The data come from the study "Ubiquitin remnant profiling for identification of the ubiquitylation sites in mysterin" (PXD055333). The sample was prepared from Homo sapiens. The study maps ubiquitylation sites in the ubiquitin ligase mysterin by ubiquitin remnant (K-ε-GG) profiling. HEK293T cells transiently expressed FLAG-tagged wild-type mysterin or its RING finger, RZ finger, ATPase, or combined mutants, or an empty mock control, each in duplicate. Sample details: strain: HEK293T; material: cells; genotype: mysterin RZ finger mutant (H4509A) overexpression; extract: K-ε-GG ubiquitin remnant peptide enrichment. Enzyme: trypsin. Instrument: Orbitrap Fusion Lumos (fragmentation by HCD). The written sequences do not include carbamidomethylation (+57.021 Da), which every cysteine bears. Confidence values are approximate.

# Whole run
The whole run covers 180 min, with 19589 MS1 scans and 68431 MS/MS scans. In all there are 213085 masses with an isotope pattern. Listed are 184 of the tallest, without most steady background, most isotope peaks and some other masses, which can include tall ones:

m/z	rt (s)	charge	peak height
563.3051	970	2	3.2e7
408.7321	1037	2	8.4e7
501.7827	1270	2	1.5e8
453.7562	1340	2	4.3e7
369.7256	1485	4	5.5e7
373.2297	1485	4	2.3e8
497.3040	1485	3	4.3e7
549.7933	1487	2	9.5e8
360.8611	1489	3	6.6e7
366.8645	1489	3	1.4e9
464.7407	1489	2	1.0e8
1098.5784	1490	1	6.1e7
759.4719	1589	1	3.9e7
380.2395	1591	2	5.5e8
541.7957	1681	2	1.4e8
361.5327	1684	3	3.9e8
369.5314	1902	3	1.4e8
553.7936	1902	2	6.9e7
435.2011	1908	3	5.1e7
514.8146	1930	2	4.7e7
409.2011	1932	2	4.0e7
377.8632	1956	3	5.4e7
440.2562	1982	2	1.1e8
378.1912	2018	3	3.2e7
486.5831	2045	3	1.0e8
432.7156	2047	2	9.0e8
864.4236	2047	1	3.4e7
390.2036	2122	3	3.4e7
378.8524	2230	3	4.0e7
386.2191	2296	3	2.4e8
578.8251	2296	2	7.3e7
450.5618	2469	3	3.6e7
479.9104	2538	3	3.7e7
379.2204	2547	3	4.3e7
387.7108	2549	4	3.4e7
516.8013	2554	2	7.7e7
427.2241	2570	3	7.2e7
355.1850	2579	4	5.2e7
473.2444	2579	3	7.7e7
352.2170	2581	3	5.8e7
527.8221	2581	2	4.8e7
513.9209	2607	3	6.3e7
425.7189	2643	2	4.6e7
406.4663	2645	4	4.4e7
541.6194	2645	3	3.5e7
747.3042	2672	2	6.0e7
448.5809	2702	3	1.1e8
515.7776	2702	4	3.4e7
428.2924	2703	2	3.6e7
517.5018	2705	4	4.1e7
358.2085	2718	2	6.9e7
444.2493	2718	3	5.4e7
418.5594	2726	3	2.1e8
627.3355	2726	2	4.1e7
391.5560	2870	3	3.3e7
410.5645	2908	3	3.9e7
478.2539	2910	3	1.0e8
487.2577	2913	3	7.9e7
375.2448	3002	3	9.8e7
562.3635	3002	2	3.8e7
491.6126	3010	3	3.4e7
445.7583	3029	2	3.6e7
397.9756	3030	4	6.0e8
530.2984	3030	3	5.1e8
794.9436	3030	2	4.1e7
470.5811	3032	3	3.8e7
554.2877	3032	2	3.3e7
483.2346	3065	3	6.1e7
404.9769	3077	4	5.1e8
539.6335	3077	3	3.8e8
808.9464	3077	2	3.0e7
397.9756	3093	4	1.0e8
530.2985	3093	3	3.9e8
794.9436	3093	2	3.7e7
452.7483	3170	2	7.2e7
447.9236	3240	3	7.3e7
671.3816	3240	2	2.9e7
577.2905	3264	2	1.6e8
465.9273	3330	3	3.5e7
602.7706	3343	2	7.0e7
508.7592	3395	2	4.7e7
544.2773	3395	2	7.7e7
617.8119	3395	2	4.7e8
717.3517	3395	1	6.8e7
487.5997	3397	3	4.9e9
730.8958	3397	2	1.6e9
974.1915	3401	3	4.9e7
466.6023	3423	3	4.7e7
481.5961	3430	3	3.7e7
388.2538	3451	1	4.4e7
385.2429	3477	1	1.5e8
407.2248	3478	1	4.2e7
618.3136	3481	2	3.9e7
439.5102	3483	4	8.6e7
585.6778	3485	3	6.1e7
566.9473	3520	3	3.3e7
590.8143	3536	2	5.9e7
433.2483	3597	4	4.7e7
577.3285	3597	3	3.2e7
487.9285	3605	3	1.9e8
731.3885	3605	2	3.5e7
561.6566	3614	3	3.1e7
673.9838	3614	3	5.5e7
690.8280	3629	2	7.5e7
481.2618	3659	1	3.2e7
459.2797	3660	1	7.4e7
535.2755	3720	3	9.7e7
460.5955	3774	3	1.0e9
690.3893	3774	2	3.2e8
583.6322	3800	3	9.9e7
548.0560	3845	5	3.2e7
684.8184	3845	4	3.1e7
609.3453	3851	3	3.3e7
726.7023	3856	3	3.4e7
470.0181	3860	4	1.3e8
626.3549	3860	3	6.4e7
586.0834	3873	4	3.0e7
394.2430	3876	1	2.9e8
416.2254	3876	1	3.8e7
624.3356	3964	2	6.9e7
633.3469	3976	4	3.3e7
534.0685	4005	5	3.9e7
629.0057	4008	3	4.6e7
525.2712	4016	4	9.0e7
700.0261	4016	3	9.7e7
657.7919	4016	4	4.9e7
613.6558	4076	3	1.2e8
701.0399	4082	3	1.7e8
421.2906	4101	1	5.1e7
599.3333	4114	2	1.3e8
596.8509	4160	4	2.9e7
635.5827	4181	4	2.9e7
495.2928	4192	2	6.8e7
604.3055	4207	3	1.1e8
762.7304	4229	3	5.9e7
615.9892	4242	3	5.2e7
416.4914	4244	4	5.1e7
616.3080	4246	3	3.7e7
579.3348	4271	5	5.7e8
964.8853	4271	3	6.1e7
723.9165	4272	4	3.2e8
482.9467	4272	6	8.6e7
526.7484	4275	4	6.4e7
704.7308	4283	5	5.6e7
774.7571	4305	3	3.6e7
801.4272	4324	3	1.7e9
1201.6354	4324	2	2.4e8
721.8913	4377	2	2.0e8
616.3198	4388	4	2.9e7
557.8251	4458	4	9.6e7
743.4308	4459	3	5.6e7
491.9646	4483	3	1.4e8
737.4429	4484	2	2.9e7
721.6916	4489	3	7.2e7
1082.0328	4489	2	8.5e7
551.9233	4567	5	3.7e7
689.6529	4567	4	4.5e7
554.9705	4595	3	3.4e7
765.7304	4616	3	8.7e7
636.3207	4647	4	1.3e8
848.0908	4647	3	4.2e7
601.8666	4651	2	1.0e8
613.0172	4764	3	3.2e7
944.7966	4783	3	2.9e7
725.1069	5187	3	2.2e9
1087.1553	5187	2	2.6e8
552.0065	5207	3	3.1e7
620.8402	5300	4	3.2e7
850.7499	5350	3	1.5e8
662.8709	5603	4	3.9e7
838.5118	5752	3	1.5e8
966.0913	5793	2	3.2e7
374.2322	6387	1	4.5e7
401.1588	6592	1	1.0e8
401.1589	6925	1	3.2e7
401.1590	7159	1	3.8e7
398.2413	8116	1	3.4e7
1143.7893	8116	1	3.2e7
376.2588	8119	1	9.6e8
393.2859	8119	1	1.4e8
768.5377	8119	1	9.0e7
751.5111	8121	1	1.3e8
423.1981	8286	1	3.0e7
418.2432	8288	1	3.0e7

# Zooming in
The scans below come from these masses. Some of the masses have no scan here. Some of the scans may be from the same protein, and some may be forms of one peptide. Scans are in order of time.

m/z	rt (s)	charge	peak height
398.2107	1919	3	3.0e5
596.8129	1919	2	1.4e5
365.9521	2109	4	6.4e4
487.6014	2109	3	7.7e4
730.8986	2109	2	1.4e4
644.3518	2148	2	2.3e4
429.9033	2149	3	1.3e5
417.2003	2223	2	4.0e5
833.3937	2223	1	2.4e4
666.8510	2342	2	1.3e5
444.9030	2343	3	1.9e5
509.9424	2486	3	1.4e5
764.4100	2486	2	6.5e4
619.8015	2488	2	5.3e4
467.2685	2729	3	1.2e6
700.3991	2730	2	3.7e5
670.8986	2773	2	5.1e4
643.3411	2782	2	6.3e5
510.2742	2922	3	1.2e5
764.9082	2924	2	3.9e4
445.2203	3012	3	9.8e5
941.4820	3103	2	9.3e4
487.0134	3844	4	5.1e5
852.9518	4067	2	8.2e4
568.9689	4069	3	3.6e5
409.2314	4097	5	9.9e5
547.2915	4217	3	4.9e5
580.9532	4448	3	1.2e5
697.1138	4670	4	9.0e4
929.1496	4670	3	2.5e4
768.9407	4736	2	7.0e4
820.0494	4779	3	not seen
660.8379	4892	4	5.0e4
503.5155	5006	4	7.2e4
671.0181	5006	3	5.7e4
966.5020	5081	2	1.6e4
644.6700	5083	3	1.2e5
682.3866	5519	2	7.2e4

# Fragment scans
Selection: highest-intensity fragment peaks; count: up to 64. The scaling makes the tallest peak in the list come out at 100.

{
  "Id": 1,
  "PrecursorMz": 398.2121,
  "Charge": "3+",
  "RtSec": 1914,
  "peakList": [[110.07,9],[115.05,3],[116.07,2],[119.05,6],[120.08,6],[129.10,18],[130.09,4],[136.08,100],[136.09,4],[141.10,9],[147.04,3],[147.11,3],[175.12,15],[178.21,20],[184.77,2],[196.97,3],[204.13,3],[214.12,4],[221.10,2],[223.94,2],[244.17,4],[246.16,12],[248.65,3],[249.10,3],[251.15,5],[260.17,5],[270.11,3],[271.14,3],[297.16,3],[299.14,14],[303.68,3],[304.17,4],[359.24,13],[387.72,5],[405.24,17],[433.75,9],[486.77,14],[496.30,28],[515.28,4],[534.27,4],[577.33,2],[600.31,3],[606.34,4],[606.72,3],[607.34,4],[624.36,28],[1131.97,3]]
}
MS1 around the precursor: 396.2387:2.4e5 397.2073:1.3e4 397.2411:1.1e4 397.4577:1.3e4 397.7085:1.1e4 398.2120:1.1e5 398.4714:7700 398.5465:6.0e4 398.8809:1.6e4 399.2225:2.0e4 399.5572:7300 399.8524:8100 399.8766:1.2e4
Hits:
#1 YYK[+114.0429]QHLAR [very high, 99%]
From: Cullin-3 (CUL3, Q13618)
Fragment ions:
110.07: imm H
136.08: imm Y
175.12: y1
246.16: y2
248.65: y4²⁺
251.15: internal HL
299.14: a2
304.17: y5-NH3²⁺
359.24: y3
433.75: y6²⁺
496.30: y4
515.28: y7²⁺
534.27: internal YK[+114.0429]Q
607.34: y5-NH3
624.36: y5

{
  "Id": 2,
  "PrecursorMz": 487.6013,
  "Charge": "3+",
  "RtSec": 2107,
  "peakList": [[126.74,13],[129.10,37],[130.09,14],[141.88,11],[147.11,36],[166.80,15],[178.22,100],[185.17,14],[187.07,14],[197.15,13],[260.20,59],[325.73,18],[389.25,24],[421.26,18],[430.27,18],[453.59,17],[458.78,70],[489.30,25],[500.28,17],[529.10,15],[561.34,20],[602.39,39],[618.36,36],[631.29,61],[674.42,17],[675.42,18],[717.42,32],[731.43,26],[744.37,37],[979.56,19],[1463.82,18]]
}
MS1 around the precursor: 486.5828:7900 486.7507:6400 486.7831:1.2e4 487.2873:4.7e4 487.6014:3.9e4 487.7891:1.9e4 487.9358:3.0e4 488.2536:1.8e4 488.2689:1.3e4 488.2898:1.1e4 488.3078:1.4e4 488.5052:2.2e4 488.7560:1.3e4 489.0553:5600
Hits:
#1 GKDCAVIVTQK[+114.0429]K [high, 90%]
From: Proteasome subunit alpha type-6 (PSMA6, P60900)
Fragment ions:
129.10: y1-H2O
130.09: y1-NH3
147.11: y1
389.25: y2
500.28: y3-NH3
618.36: y4
631.29: b6
717.42: y5
744.37: b7

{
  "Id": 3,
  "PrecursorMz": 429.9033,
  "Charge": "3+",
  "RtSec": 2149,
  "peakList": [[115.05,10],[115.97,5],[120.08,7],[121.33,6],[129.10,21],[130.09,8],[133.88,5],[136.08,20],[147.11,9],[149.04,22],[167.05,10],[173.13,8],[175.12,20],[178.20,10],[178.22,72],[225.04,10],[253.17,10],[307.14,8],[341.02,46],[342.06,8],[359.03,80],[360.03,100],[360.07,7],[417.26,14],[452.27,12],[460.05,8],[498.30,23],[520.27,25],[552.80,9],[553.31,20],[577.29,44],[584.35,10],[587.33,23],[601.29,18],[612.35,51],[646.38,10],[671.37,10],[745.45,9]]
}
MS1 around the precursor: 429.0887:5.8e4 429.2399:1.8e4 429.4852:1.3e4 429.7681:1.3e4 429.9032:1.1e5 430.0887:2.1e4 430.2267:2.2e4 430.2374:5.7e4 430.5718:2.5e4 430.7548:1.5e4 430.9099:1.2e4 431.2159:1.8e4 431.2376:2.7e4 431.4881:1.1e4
Hits:
#1 IRVENVCK[+114.0429]R [high, 95%]
From: Diphthine--ammonia ligase (DPH6, Q7L8W6)
Fragment ions:
175.12: y1
253.17: b2-NH3
417.26: y2
498.30: b4
577.29: y3
584.35: a5
612.35: b5

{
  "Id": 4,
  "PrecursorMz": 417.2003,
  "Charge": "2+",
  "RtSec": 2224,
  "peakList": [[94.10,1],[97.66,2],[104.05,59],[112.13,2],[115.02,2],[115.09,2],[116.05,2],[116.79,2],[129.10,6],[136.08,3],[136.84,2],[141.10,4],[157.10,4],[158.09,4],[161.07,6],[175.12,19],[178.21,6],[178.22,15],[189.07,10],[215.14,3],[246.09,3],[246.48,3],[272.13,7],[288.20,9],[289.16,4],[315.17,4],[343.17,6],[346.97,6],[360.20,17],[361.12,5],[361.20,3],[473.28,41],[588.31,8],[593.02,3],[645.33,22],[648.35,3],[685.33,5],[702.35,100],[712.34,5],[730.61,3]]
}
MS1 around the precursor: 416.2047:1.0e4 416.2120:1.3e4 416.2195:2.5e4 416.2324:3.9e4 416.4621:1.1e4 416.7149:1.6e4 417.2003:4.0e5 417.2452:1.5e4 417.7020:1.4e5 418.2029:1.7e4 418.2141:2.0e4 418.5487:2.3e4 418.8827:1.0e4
Hits:
#1 MGGDIANR [very high, 99%]
From: Proliferation-associated protein 2G4 (PA2G4, Q9UQ80)
Fragment ions:
104.05: imm M
158.09: y1-NH3
161.07: a2
175.12: y1
189.07: b2
246.09: b3
272.13: y2-NH3
289.16: y2
343.17: y3-NH3
360.20: y3
361.12: b4
473.28: y4
588.31: y5
645.33: y6
685.33: y7-NH3
702.35: y7

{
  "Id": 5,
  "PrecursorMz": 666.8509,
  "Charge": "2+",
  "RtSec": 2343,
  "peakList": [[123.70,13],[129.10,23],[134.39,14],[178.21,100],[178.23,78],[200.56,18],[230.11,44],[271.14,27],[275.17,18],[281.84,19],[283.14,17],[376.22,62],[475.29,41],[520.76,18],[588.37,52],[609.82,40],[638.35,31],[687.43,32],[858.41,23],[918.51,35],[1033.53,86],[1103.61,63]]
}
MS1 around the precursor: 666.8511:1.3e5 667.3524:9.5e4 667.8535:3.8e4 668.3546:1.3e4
Hits:
#1 GK[+114.0429]DCAVIVTQK [very high, 99%]
From: Proteasome subunit alpha type-6 (PSMA6, P60900)
Fragment ions:
129.10: y1-H2O
230.11: internal TQ
275.17: y2
283.14: b2-NH3
376.22: y3
475.29: y4
520.76: b9-H2O²⁺
588.37: y5
638.35: y10²⁺
687.43: y6
858.41: b7
918.51: y8
1033.53: y9

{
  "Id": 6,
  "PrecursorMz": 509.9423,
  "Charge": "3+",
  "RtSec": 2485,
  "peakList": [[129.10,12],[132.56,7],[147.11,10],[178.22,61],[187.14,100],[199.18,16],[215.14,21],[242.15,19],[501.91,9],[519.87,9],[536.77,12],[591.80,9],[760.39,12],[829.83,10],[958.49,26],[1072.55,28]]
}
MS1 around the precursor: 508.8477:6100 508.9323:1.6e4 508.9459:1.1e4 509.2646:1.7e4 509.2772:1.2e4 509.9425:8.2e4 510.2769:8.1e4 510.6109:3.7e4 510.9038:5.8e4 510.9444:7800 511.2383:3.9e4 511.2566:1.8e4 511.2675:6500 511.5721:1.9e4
Hits:
#1 TIIQNPTDQQK[+114.0429]K [high, 90%]
From: Proliferation-associated protein 2G4 (PA2G4, Q9UQ80)
Fragment ions:
129.10: y1-H2O
147.11: y1
187.14: a2
215.14: b2
242.15: internal IQ
536.77: y8²⁺
591.80: y9-H2O²⁺
760.39: y5
958.49: y7

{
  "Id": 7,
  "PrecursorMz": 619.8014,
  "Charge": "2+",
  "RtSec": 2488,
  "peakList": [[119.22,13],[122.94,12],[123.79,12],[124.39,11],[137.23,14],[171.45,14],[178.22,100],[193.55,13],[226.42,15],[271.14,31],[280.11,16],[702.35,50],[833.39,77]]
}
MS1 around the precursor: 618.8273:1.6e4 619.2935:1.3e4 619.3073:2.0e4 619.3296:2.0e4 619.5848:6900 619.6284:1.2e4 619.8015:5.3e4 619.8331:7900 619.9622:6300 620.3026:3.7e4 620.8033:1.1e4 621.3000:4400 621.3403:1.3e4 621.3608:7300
Hits:
#1 YK[+114.0429]MGGDIANR [low, 60%]
#2 something else [low, 40%]
From: Proliferation-associated protein 2G4 (PA2G4, Q9UQ80), if the peptide is right
Fragment ions:
702.35: y7
833.39: y8

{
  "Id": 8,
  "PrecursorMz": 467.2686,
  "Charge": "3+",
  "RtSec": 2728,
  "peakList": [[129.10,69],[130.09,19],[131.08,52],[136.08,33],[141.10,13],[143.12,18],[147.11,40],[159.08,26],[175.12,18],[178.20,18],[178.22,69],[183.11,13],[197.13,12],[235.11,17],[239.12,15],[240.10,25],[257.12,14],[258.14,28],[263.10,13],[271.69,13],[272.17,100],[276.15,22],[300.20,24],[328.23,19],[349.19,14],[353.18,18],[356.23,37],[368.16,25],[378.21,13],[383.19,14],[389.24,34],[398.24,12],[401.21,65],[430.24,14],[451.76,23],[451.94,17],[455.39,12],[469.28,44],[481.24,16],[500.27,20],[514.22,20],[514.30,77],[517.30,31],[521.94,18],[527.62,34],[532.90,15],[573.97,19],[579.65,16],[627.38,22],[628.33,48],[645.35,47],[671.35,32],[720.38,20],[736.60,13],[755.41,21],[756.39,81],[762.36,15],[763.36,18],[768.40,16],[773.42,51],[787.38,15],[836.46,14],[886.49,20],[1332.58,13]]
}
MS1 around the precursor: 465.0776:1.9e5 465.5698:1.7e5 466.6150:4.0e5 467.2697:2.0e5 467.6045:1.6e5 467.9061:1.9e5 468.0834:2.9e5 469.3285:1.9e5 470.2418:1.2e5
Hits:
#1 SAK[+114.0429]LIQQQLEK [very high, 99%]
From: Signal recognition particle receptor subunit beta (SRPRB, Q9Y5M8)
Fragment ions:
129.10: y1-H2O
130.09: y1-NH3
131.08: a2
147.11: y1
159.08: b2
257.12: internal QQ
258.14: y2-H2O
276.15: y2
328.23: internal K[+114.0429]L-CO
356.23: internal K[+114.0429]L
378.21: y6-H2O²⁺
389.24: y3
401.21: b3
500.27: y4-NH3
514.30: b4
517.30: y4
627.38: b5
628.33: y5-NH3
645.35: y5
755.41: y6-H2O
756.39: y6-NH3
773.42: y6
886.49: y7

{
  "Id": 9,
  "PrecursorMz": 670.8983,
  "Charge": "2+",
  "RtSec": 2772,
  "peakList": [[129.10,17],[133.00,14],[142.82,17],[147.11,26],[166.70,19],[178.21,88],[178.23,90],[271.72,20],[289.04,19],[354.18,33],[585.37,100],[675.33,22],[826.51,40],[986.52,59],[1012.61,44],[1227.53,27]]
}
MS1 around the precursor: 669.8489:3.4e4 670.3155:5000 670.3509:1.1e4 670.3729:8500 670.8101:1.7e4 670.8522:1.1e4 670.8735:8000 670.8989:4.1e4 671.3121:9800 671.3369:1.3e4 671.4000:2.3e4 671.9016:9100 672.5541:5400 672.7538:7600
Hits:
#1 VGTASVLQPVK[+114.0429]K [high, 90%]
From: Transcriptional regulator QRICH1 (QRICH1, Q2TAL8)
Fragment ions:
129.10: a2
147.11: y1
585.37: y4
826.51: y6
1012.61: y8

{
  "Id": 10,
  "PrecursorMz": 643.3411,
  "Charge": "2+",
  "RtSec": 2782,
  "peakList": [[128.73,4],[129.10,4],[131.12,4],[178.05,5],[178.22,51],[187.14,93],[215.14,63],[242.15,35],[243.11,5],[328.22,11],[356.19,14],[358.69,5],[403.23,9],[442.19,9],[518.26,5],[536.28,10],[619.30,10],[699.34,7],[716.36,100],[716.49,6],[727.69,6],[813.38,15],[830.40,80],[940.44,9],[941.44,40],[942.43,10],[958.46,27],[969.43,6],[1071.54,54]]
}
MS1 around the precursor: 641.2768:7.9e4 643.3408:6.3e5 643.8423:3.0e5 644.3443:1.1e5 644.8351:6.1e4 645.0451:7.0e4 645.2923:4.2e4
Against scan 6, the neutral mass is about 242.14 Da lighter. Recurring here: scan 6's b2. Moved by the same mass: that scan's y5 to 518.26 (y4 here), y7 to 716.36 (y6 here).
Hits:
#1 TIIQNPTDQQK [very high, 99%]
From: Proliferation-associated protein 2G4 (PA2G4, Q9UQ80)
Fragment ions:
129.10: y1-H2O
187.14: a2
215.14: b2
242.15: internal IQ
243.11: internal QN
328.22: b3
356.19: internal IQN
358.69: y6²⁺
403.23: y3
442.19: internal PTDQ
518.26: y4
536.28: y9²⁺
619.30: y5
716.36: y6
813.38: y7-NH3
830.40: y7
940.44: y8-H2O
941.44: y8-NH3
958.46: y8
1071.54: y9

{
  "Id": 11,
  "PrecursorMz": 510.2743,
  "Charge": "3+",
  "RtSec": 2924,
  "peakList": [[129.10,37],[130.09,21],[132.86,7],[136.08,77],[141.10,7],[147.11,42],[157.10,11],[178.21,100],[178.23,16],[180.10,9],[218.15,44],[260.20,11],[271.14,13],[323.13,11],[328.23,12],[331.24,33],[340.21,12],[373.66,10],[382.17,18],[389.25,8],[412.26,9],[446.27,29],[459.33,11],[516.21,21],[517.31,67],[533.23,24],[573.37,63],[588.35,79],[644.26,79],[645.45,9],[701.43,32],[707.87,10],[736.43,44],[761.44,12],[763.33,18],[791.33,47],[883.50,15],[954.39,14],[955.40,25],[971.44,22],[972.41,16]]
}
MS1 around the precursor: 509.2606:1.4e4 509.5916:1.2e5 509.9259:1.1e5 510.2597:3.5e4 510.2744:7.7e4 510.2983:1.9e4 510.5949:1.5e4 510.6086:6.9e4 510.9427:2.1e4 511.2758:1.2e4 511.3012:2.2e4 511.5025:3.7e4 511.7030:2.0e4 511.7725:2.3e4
Hits:
#1 VGADDQK[+114.0429]IAAGTLR [high, 90%]
From: Diphthine methyl ester synthase (DPH5, Q9H2P9)
Fragment ions:
129.10: a2
157.10: b2
389.25: y3
446.27: y4
517.31: y5
588.35: y6
701.43: y7

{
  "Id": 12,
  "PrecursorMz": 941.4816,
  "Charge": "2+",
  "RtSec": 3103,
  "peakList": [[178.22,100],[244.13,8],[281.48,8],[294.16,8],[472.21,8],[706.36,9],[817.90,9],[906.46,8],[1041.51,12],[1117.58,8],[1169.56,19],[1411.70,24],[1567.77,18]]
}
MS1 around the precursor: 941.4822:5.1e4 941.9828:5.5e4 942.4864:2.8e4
Hits:
#1 ATAAGVK[+114.0429]QTESTSFLEK [high, 90%]
From: Proteasome subunit alpha type-6 (PSMA6, P60900)
Fragment ions:
244.13: b3
706.36: y11²⁺
1041.51: y9
1169.56: y10
1411.70: y11
1567.77: y13

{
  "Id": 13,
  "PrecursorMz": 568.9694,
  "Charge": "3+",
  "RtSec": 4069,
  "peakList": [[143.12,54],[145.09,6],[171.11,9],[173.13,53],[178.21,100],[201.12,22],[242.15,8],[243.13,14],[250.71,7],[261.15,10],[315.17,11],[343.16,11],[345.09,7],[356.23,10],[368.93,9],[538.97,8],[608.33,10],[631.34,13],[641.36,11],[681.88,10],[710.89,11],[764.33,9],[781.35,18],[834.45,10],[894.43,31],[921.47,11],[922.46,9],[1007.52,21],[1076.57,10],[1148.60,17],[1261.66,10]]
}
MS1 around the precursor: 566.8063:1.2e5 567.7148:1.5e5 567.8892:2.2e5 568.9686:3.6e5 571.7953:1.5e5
Hits:
#1 GIGDIK[+114.0429]ILQNYDNK [high, 90%]
From: E3 SUMO-protein ligase RanBP2 (RANBP2, P49792) (or a close relative)
Fragment ions:
143.12: a2
171.11: b2
261.15: y2
315.17: a4
343.16: b4
681.88: y10²⁺
764.33: y6-NH3
781.35: y6
894.43: y7
1007.52: y8

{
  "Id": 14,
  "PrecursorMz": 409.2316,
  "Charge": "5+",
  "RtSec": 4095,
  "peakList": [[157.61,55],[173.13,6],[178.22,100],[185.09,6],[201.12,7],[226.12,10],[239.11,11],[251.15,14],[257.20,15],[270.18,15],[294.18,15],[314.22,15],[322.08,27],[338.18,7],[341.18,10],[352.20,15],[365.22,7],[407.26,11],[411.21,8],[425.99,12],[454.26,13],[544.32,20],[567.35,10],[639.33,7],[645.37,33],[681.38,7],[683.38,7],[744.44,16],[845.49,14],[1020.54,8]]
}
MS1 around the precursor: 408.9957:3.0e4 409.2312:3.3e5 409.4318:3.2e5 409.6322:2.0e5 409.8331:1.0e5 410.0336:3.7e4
Hits:
#1 K[+114.0429]VPDKLLDSSTVTHLFK [low, 55%]
#2 KVPDK[+114.0429]LLDSSTVTHLFK [very low, 30%]
The site of the modification is ambiguous.
From: Proteasome subunit alpha type-6 (PSMA6, P60900)
Fragment ions (top candidate):
294.18: y2
314.22: a2
338.18: internal VTH
341.18: internal PDK
352.20: internal THL
407.26: y3
454.26: internal PDKL
544.32: y4
567.35: internal PDKLL
645.37: y5
681.38: precursor³⁺
744.44: y6
845.49: y7

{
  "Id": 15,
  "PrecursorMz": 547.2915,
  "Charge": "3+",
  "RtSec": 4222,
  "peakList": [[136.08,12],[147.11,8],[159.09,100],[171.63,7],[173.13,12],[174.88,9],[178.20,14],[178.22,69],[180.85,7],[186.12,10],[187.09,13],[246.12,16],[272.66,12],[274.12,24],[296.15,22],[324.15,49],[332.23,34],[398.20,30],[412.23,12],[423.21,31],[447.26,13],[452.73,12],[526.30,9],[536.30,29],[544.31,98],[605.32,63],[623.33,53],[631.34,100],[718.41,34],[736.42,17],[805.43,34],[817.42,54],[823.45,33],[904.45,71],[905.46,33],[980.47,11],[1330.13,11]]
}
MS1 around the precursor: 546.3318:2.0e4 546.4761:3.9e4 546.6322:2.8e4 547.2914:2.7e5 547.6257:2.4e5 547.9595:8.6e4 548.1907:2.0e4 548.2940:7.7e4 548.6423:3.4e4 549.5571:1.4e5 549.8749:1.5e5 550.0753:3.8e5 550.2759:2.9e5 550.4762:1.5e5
Hits: no peptide assigned

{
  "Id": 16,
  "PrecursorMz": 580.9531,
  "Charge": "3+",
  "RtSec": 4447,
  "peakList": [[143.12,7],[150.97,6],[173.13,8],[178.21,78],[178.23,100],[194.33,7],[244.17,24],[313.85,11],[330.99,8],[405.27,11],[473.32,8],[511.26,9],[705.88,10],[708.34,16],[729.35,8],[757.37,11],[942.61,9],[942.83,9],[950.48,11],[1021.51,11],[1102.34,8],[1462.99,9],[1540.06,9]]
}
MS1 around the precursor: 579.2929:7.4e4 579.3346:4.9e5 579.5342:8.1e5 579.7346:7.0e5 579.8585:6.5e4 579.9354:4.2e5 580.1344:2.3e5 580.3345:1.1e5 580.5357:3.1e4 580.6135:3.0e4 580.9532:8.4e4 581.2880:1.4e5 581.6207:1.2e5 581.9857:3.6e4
Hits:
#1 LGCFEIAK[+114.0429]MEGFPK [high, 90%]
From: Protein O-GlcNAcase (OGA, O60502)
Fragment ions:
143.12: a2
244.17: y2
511.26: y8²⁺
708.34: y6
950.48: y7
1021.51: y8

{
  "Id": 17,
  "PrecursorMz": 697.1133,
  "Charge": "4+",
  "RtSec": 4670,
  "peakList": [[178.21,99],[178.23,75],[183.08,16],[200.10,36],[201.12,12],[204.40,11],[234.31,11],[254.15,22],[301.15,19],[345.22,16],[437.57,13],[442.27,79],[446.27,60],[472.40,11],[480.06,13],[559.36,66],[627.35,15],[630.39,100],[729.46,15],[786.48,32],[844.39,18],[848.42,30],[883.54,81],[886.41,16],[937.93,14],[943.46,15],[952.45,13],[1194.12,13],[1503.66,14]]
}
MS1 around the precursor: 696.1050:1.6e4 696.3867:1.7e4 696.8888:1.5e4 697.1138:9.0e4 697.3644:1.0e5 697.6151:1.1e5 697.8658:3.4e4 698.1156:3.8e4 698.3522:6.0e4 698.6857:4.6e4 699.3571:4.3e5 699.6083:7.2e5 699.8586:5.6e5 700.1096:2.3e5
Hits:
#1 AQTVDTEIAK[+114.0429]HCAYSLPGVALTLGR [high, 90%]
From: Serine/threonine-protein phosphatase 4 regulatory subunit 1 (PPP4R1, Q8TF05)
Fragment ions:
183.08: b2-NH3
200.10: b2
201.12: internal TV
254.15: internal PGV
301.15: b3
345.22: y3
442.27: y9²⁺
446.27: y4
559.36: y5
630.39: y6
729.46: y7
786.48: y8
883.54: y9
886.41: b15-H2O²⁺

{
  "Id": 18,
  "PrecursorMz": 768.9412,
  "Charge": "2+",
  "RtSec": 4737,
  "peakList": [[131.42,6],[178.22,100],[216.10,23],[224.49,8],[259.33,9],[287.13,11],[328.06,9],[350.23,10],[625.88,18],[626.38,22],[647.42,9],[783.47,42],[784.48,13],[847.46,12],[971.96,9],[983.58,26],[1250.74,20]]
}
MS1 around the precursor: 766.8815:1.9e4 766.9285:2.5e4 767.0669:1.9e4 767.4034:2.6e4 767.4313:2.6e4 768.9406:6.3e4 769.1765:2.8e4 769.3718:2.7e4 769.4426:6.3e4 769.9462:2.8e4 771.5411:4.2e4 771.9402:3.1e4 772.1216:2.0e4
Hits:
#1 SQAPGISLPGVLVGNK [high, 90%]
From: Intraflagellar transport protein 27 homolog (IFT27, Q9BW83)
Fragment ions:
216.10: b2
287.13: b3
625.88: y13²⁺
626.38: y13²⁺+i
783.47: y8
983.58: y10
1250.74: y13

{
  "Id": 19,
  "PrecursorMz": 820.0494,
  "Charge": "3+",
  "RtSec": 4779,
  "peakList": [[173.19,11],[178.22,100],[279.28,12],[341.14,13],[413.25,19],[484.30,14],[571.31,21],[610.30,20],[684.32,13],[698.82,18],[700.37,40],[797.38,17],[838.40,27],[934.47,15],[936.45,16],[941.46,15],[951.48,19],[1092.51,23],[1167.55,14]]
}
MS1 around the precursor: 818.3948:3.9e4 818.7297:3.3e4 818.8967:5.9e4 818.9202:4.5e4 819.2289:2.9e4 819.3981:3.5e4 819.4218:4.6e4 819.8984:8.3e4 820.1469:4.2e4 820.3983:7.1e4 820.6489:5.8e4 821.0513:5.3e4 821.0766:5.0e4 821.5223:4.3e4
Hits:
#1 K[+114.0429]PGMFFNPEESELDLTYGNR [high, 90%]
From: Glucose-6-phosphate 1-dehydrogenase (G6PD, P11413)
Fragment ions:
341.14: internal NPE
610.30: y5
838.40: y7
934.47: y8-NH3
936.45: b7
951.48: y8
1167.55: y10

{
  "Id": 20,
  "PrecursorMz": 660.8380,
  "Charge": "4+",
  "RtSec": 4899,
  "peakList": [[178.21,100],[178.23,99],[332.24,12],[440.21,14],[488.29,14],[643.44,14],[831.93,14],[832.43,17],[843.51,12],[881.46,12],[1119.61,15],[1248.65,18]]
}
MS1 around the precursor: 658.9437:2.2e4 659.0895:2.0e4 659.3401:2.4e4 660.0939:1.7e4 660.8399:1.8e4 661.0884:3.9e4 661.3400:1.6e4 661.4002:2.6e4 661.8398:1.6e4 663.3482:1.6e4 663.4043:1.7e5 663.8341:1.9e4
Hits:
#1 KHPNEICVPMSVEFEELLK[+114.0429]AR [high, 90%]
From: Splicing factor 3A subunit 3 (SF3A3, Q12874)
Fragment ions:
440.21: b7²⁺
488.29: y3
831.93: y13²⁺
832.43: y13²⁺+i
843.51: y6
881.46: y14²⁺
1119.61: y8
1248.65: y9

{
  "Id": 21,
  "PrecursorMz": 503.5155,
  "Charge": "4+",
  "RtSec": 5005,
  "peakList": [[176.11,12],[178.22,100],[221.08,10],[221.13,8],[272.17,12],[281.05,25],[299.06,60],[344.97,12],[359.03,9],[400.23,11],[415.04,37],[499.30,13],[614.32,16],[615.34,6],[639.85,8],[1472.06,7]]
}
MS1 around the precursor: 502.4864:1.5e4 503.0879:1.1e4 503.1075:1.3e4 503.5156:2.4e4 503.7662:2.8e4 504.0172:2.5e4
Hits:
#1 FTEWLHEVLK[+114.0429]DVQPR [high, 90%]
From: Transcriptional regulator QRICH1 (QRICH1, Q2TAL8)
Fragment ions:
221.13: a2
272.17: y2
400.23: y3
499.30: y4
614.32: y5

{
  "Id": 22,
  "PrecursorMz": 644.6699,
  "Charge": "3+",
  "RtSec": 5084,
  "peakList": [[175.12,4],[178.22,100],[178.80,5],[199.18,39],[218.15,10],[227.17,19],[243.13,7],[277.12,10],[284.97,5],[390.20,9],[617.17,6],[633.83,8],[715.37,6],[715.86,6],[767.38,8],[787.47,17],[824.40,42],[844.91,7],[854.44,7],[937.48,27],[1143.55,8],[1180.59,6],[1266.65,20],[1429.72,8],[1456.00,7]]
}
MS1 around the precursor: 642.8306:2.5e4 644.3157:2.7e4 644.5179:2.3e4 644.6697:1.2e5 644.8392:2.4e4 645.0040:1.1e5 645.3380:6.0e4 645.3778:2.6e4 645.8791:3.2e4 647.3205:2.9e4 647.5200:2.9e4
Hits:
#1 ILEFYSK[+114.0429]LGCFEIAK [very high, 99%]
From: Protein O-GlcNAcase (OGA, O60502)
Fragment ions:
199.18: a2
218.15: y2
227.17: b2
243.13: internal LE
277.12: internal EF
390.20: internal LEF
633.83: y10²⁺
715.37: y11²⁺
715.86: y11²⁺+i
767.38: y6
824.40: y7
844.91: y13-NH3²⁺
937.48: y8
1266.65: y10
1429.72: y11

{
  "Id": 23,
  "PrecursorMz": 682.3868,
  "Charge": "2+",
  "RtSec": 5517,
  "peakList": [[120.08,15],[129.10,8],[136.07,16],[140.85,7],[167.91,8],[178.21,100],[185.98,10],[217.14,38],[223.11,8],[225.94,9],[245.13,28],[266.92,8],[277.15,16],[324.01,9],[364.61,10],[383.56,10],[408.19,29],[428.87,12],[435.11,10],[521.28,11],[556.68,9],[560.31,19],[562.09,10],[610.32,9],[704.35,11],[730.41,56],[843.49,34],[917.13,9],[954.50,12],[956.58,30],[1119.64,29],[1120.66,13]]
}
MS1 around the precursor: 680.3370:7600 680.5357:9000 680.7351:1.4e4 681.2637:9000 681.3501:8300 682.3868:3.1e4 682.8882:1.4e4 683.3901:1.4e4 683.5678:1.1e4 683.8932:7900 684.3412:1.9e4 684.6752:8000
Hits:
#1 MLYLIGLGLGDAK [high, 90%]
From: Diphthine methyl ester synthase (DPH5, Q9H2P9)
Fragment ions:
129.10: y1-H2O
136.07: imm Y
217.14: a2
245.13: b2
277.15: internal LY
408.19: b3
521.28: b4
560.31: y6
730.41: y8
843.49: y9
956.58: y10
1119.64: y11

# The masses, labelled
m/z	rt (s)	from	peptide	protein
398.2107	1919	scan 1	YYK[+114.0429]QHLAR	CUL3
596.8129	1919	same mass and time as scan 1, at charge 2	YYK[+114.0429]QHLAR	CUL3
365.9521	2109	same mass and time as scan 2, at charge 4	GKDCAVIVTQK[+114.0429]K	PSMA6
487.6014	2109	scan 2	GKDCAVIVTQK[+114.0429]K	PSMA6
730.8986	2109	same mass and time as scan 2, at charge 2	GKDCAVIVTQK[+114.0429]K	PSMA6
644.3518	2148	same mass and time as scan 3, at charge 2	IRVENVCK[+114.0429]R	DPH6
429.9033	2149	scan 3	IRVENVCK[+114.0429]R	DPH6
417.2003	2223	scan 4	MGGDIANR	PA2G4
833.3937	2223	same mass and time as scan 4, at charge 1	MGGDIANR	PA2G4
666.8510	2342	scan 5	GK[+114.0429]DCAVIVTQK	PSMA6
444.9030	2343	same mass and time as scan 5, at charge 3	GK[+114.0429]DCAVIVTQK	PSMA6
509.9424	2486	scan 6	TIIQNPTDQQK[+114.0429]K	PA2G4
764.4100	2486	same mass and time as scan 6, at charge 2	TIIQNPTDQQK[+114.0429]K	PA2G4
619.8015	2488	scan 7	YK[+114.0429]MGGDIANR (uncertain)	PA2G4, if the peptide is right
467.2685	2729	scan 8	SAK[+114.0429]LIQQQLEK	SRPRB
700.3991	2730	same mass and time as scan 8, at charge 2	SAK[+114.0429]LIQQQLEK	SRPRB
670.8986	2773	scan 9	VGTASVLQPVK[+114.0429]K	QRICH1
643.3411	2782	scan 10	TIIQNPTDQQK	PA2G4
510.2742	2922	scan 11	VGADDQK[+114.0429]IAAGTLR	DPH5
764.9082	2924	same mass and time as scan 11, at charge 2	VGADDQK[+114.0429]IAAGTLR	DPH5
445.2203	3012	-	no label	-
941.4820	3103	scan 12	ATAAGVK[+114.0429]QTESTSFLEK	PSMA6
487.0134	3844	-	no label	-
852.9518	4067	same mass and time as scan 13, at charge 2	GIGDIK[+114.0429]ILQNYDNK	RANBP2 (or a close relative)
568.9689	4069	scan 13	GIGDIK[+114.0429]ILQNYDNK	RANBP2 (or a close relative)
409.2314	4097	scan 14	K[+114.0429]VPDKLLDSSTVTHLFK (site uncertain)	PSMA6
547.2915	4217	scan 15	no label	-
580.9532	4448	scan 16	LGCFEIAK[+114.0429]MEGFPK	OGA
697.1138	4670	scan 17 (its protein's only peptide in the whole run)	AQTVDTEIAK[+114.0429]HCAYSLPGVALTLGR	PPP4R1 (rests on one peptide)
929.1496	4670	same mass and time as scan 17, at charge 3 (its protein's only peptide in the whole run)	AQTVDTEIAK[+114.0429]HCAYSLPGVALTLGR	PPP4R1 (rests on one peptide)
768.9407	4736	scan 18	SQAPGISLPGVLVGNK	IFT27
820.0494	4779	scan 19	K[+114.0429]PGMFFNPEESELDLTYGNR	G6PD
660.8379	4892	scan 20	KHPNEICVPMSVEFEELLK[+114.0429]AR	SF3A3
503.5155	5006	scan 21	FTEWLHEVLK[+114.0429]DVQPR	QRICH1
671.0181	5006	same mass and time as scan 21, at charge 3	FTEWLHEVLK[+114.0429]DVQPR	QRICH1
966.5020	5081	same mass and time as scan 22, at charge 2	ILEFYSK[+114.0429]LGCFEIAK	OGA
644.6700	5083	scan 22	ILEFYSK[+114.0429]LGCFEIAK	OGA
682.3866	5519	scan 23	MLYLIGLGLGDAK	DPH5

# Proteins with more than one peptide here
- Scans 2, 5, 12 and 14: 4 peptides of Proteasome subunit alpha type-6 (PSMA6, P60900). These scans cover residues 44-71 and 165-181 of its 246 residues.
- Scans 4, 6 and 10: 3 peptides of Proliferation-associated protein 2G4 (PA2G4, Q9UQ80). These scans cover residues 23-30 and 200-211 of its 394 residues. Scan 7 may belong here too.
- Scans 9 and 21: 2 peptides of Transcriptional regulator QRICH1 (QRICH1, Q2TAL8). These scans cover residues 236-247 and 577-591 of its 776 residues.
- Scans 11 and 23: 2 peptides of Diphthine methyl ester synthase (DPH5, Q9H2P9). These scans cover residues 1-13 and 225-238 of its 285 residues.
- Scans 16 and 22: 2 peptides of Protein O-GlcNAcase (OGA, O60502). These scans cover residues 887-907 of its 916 residues.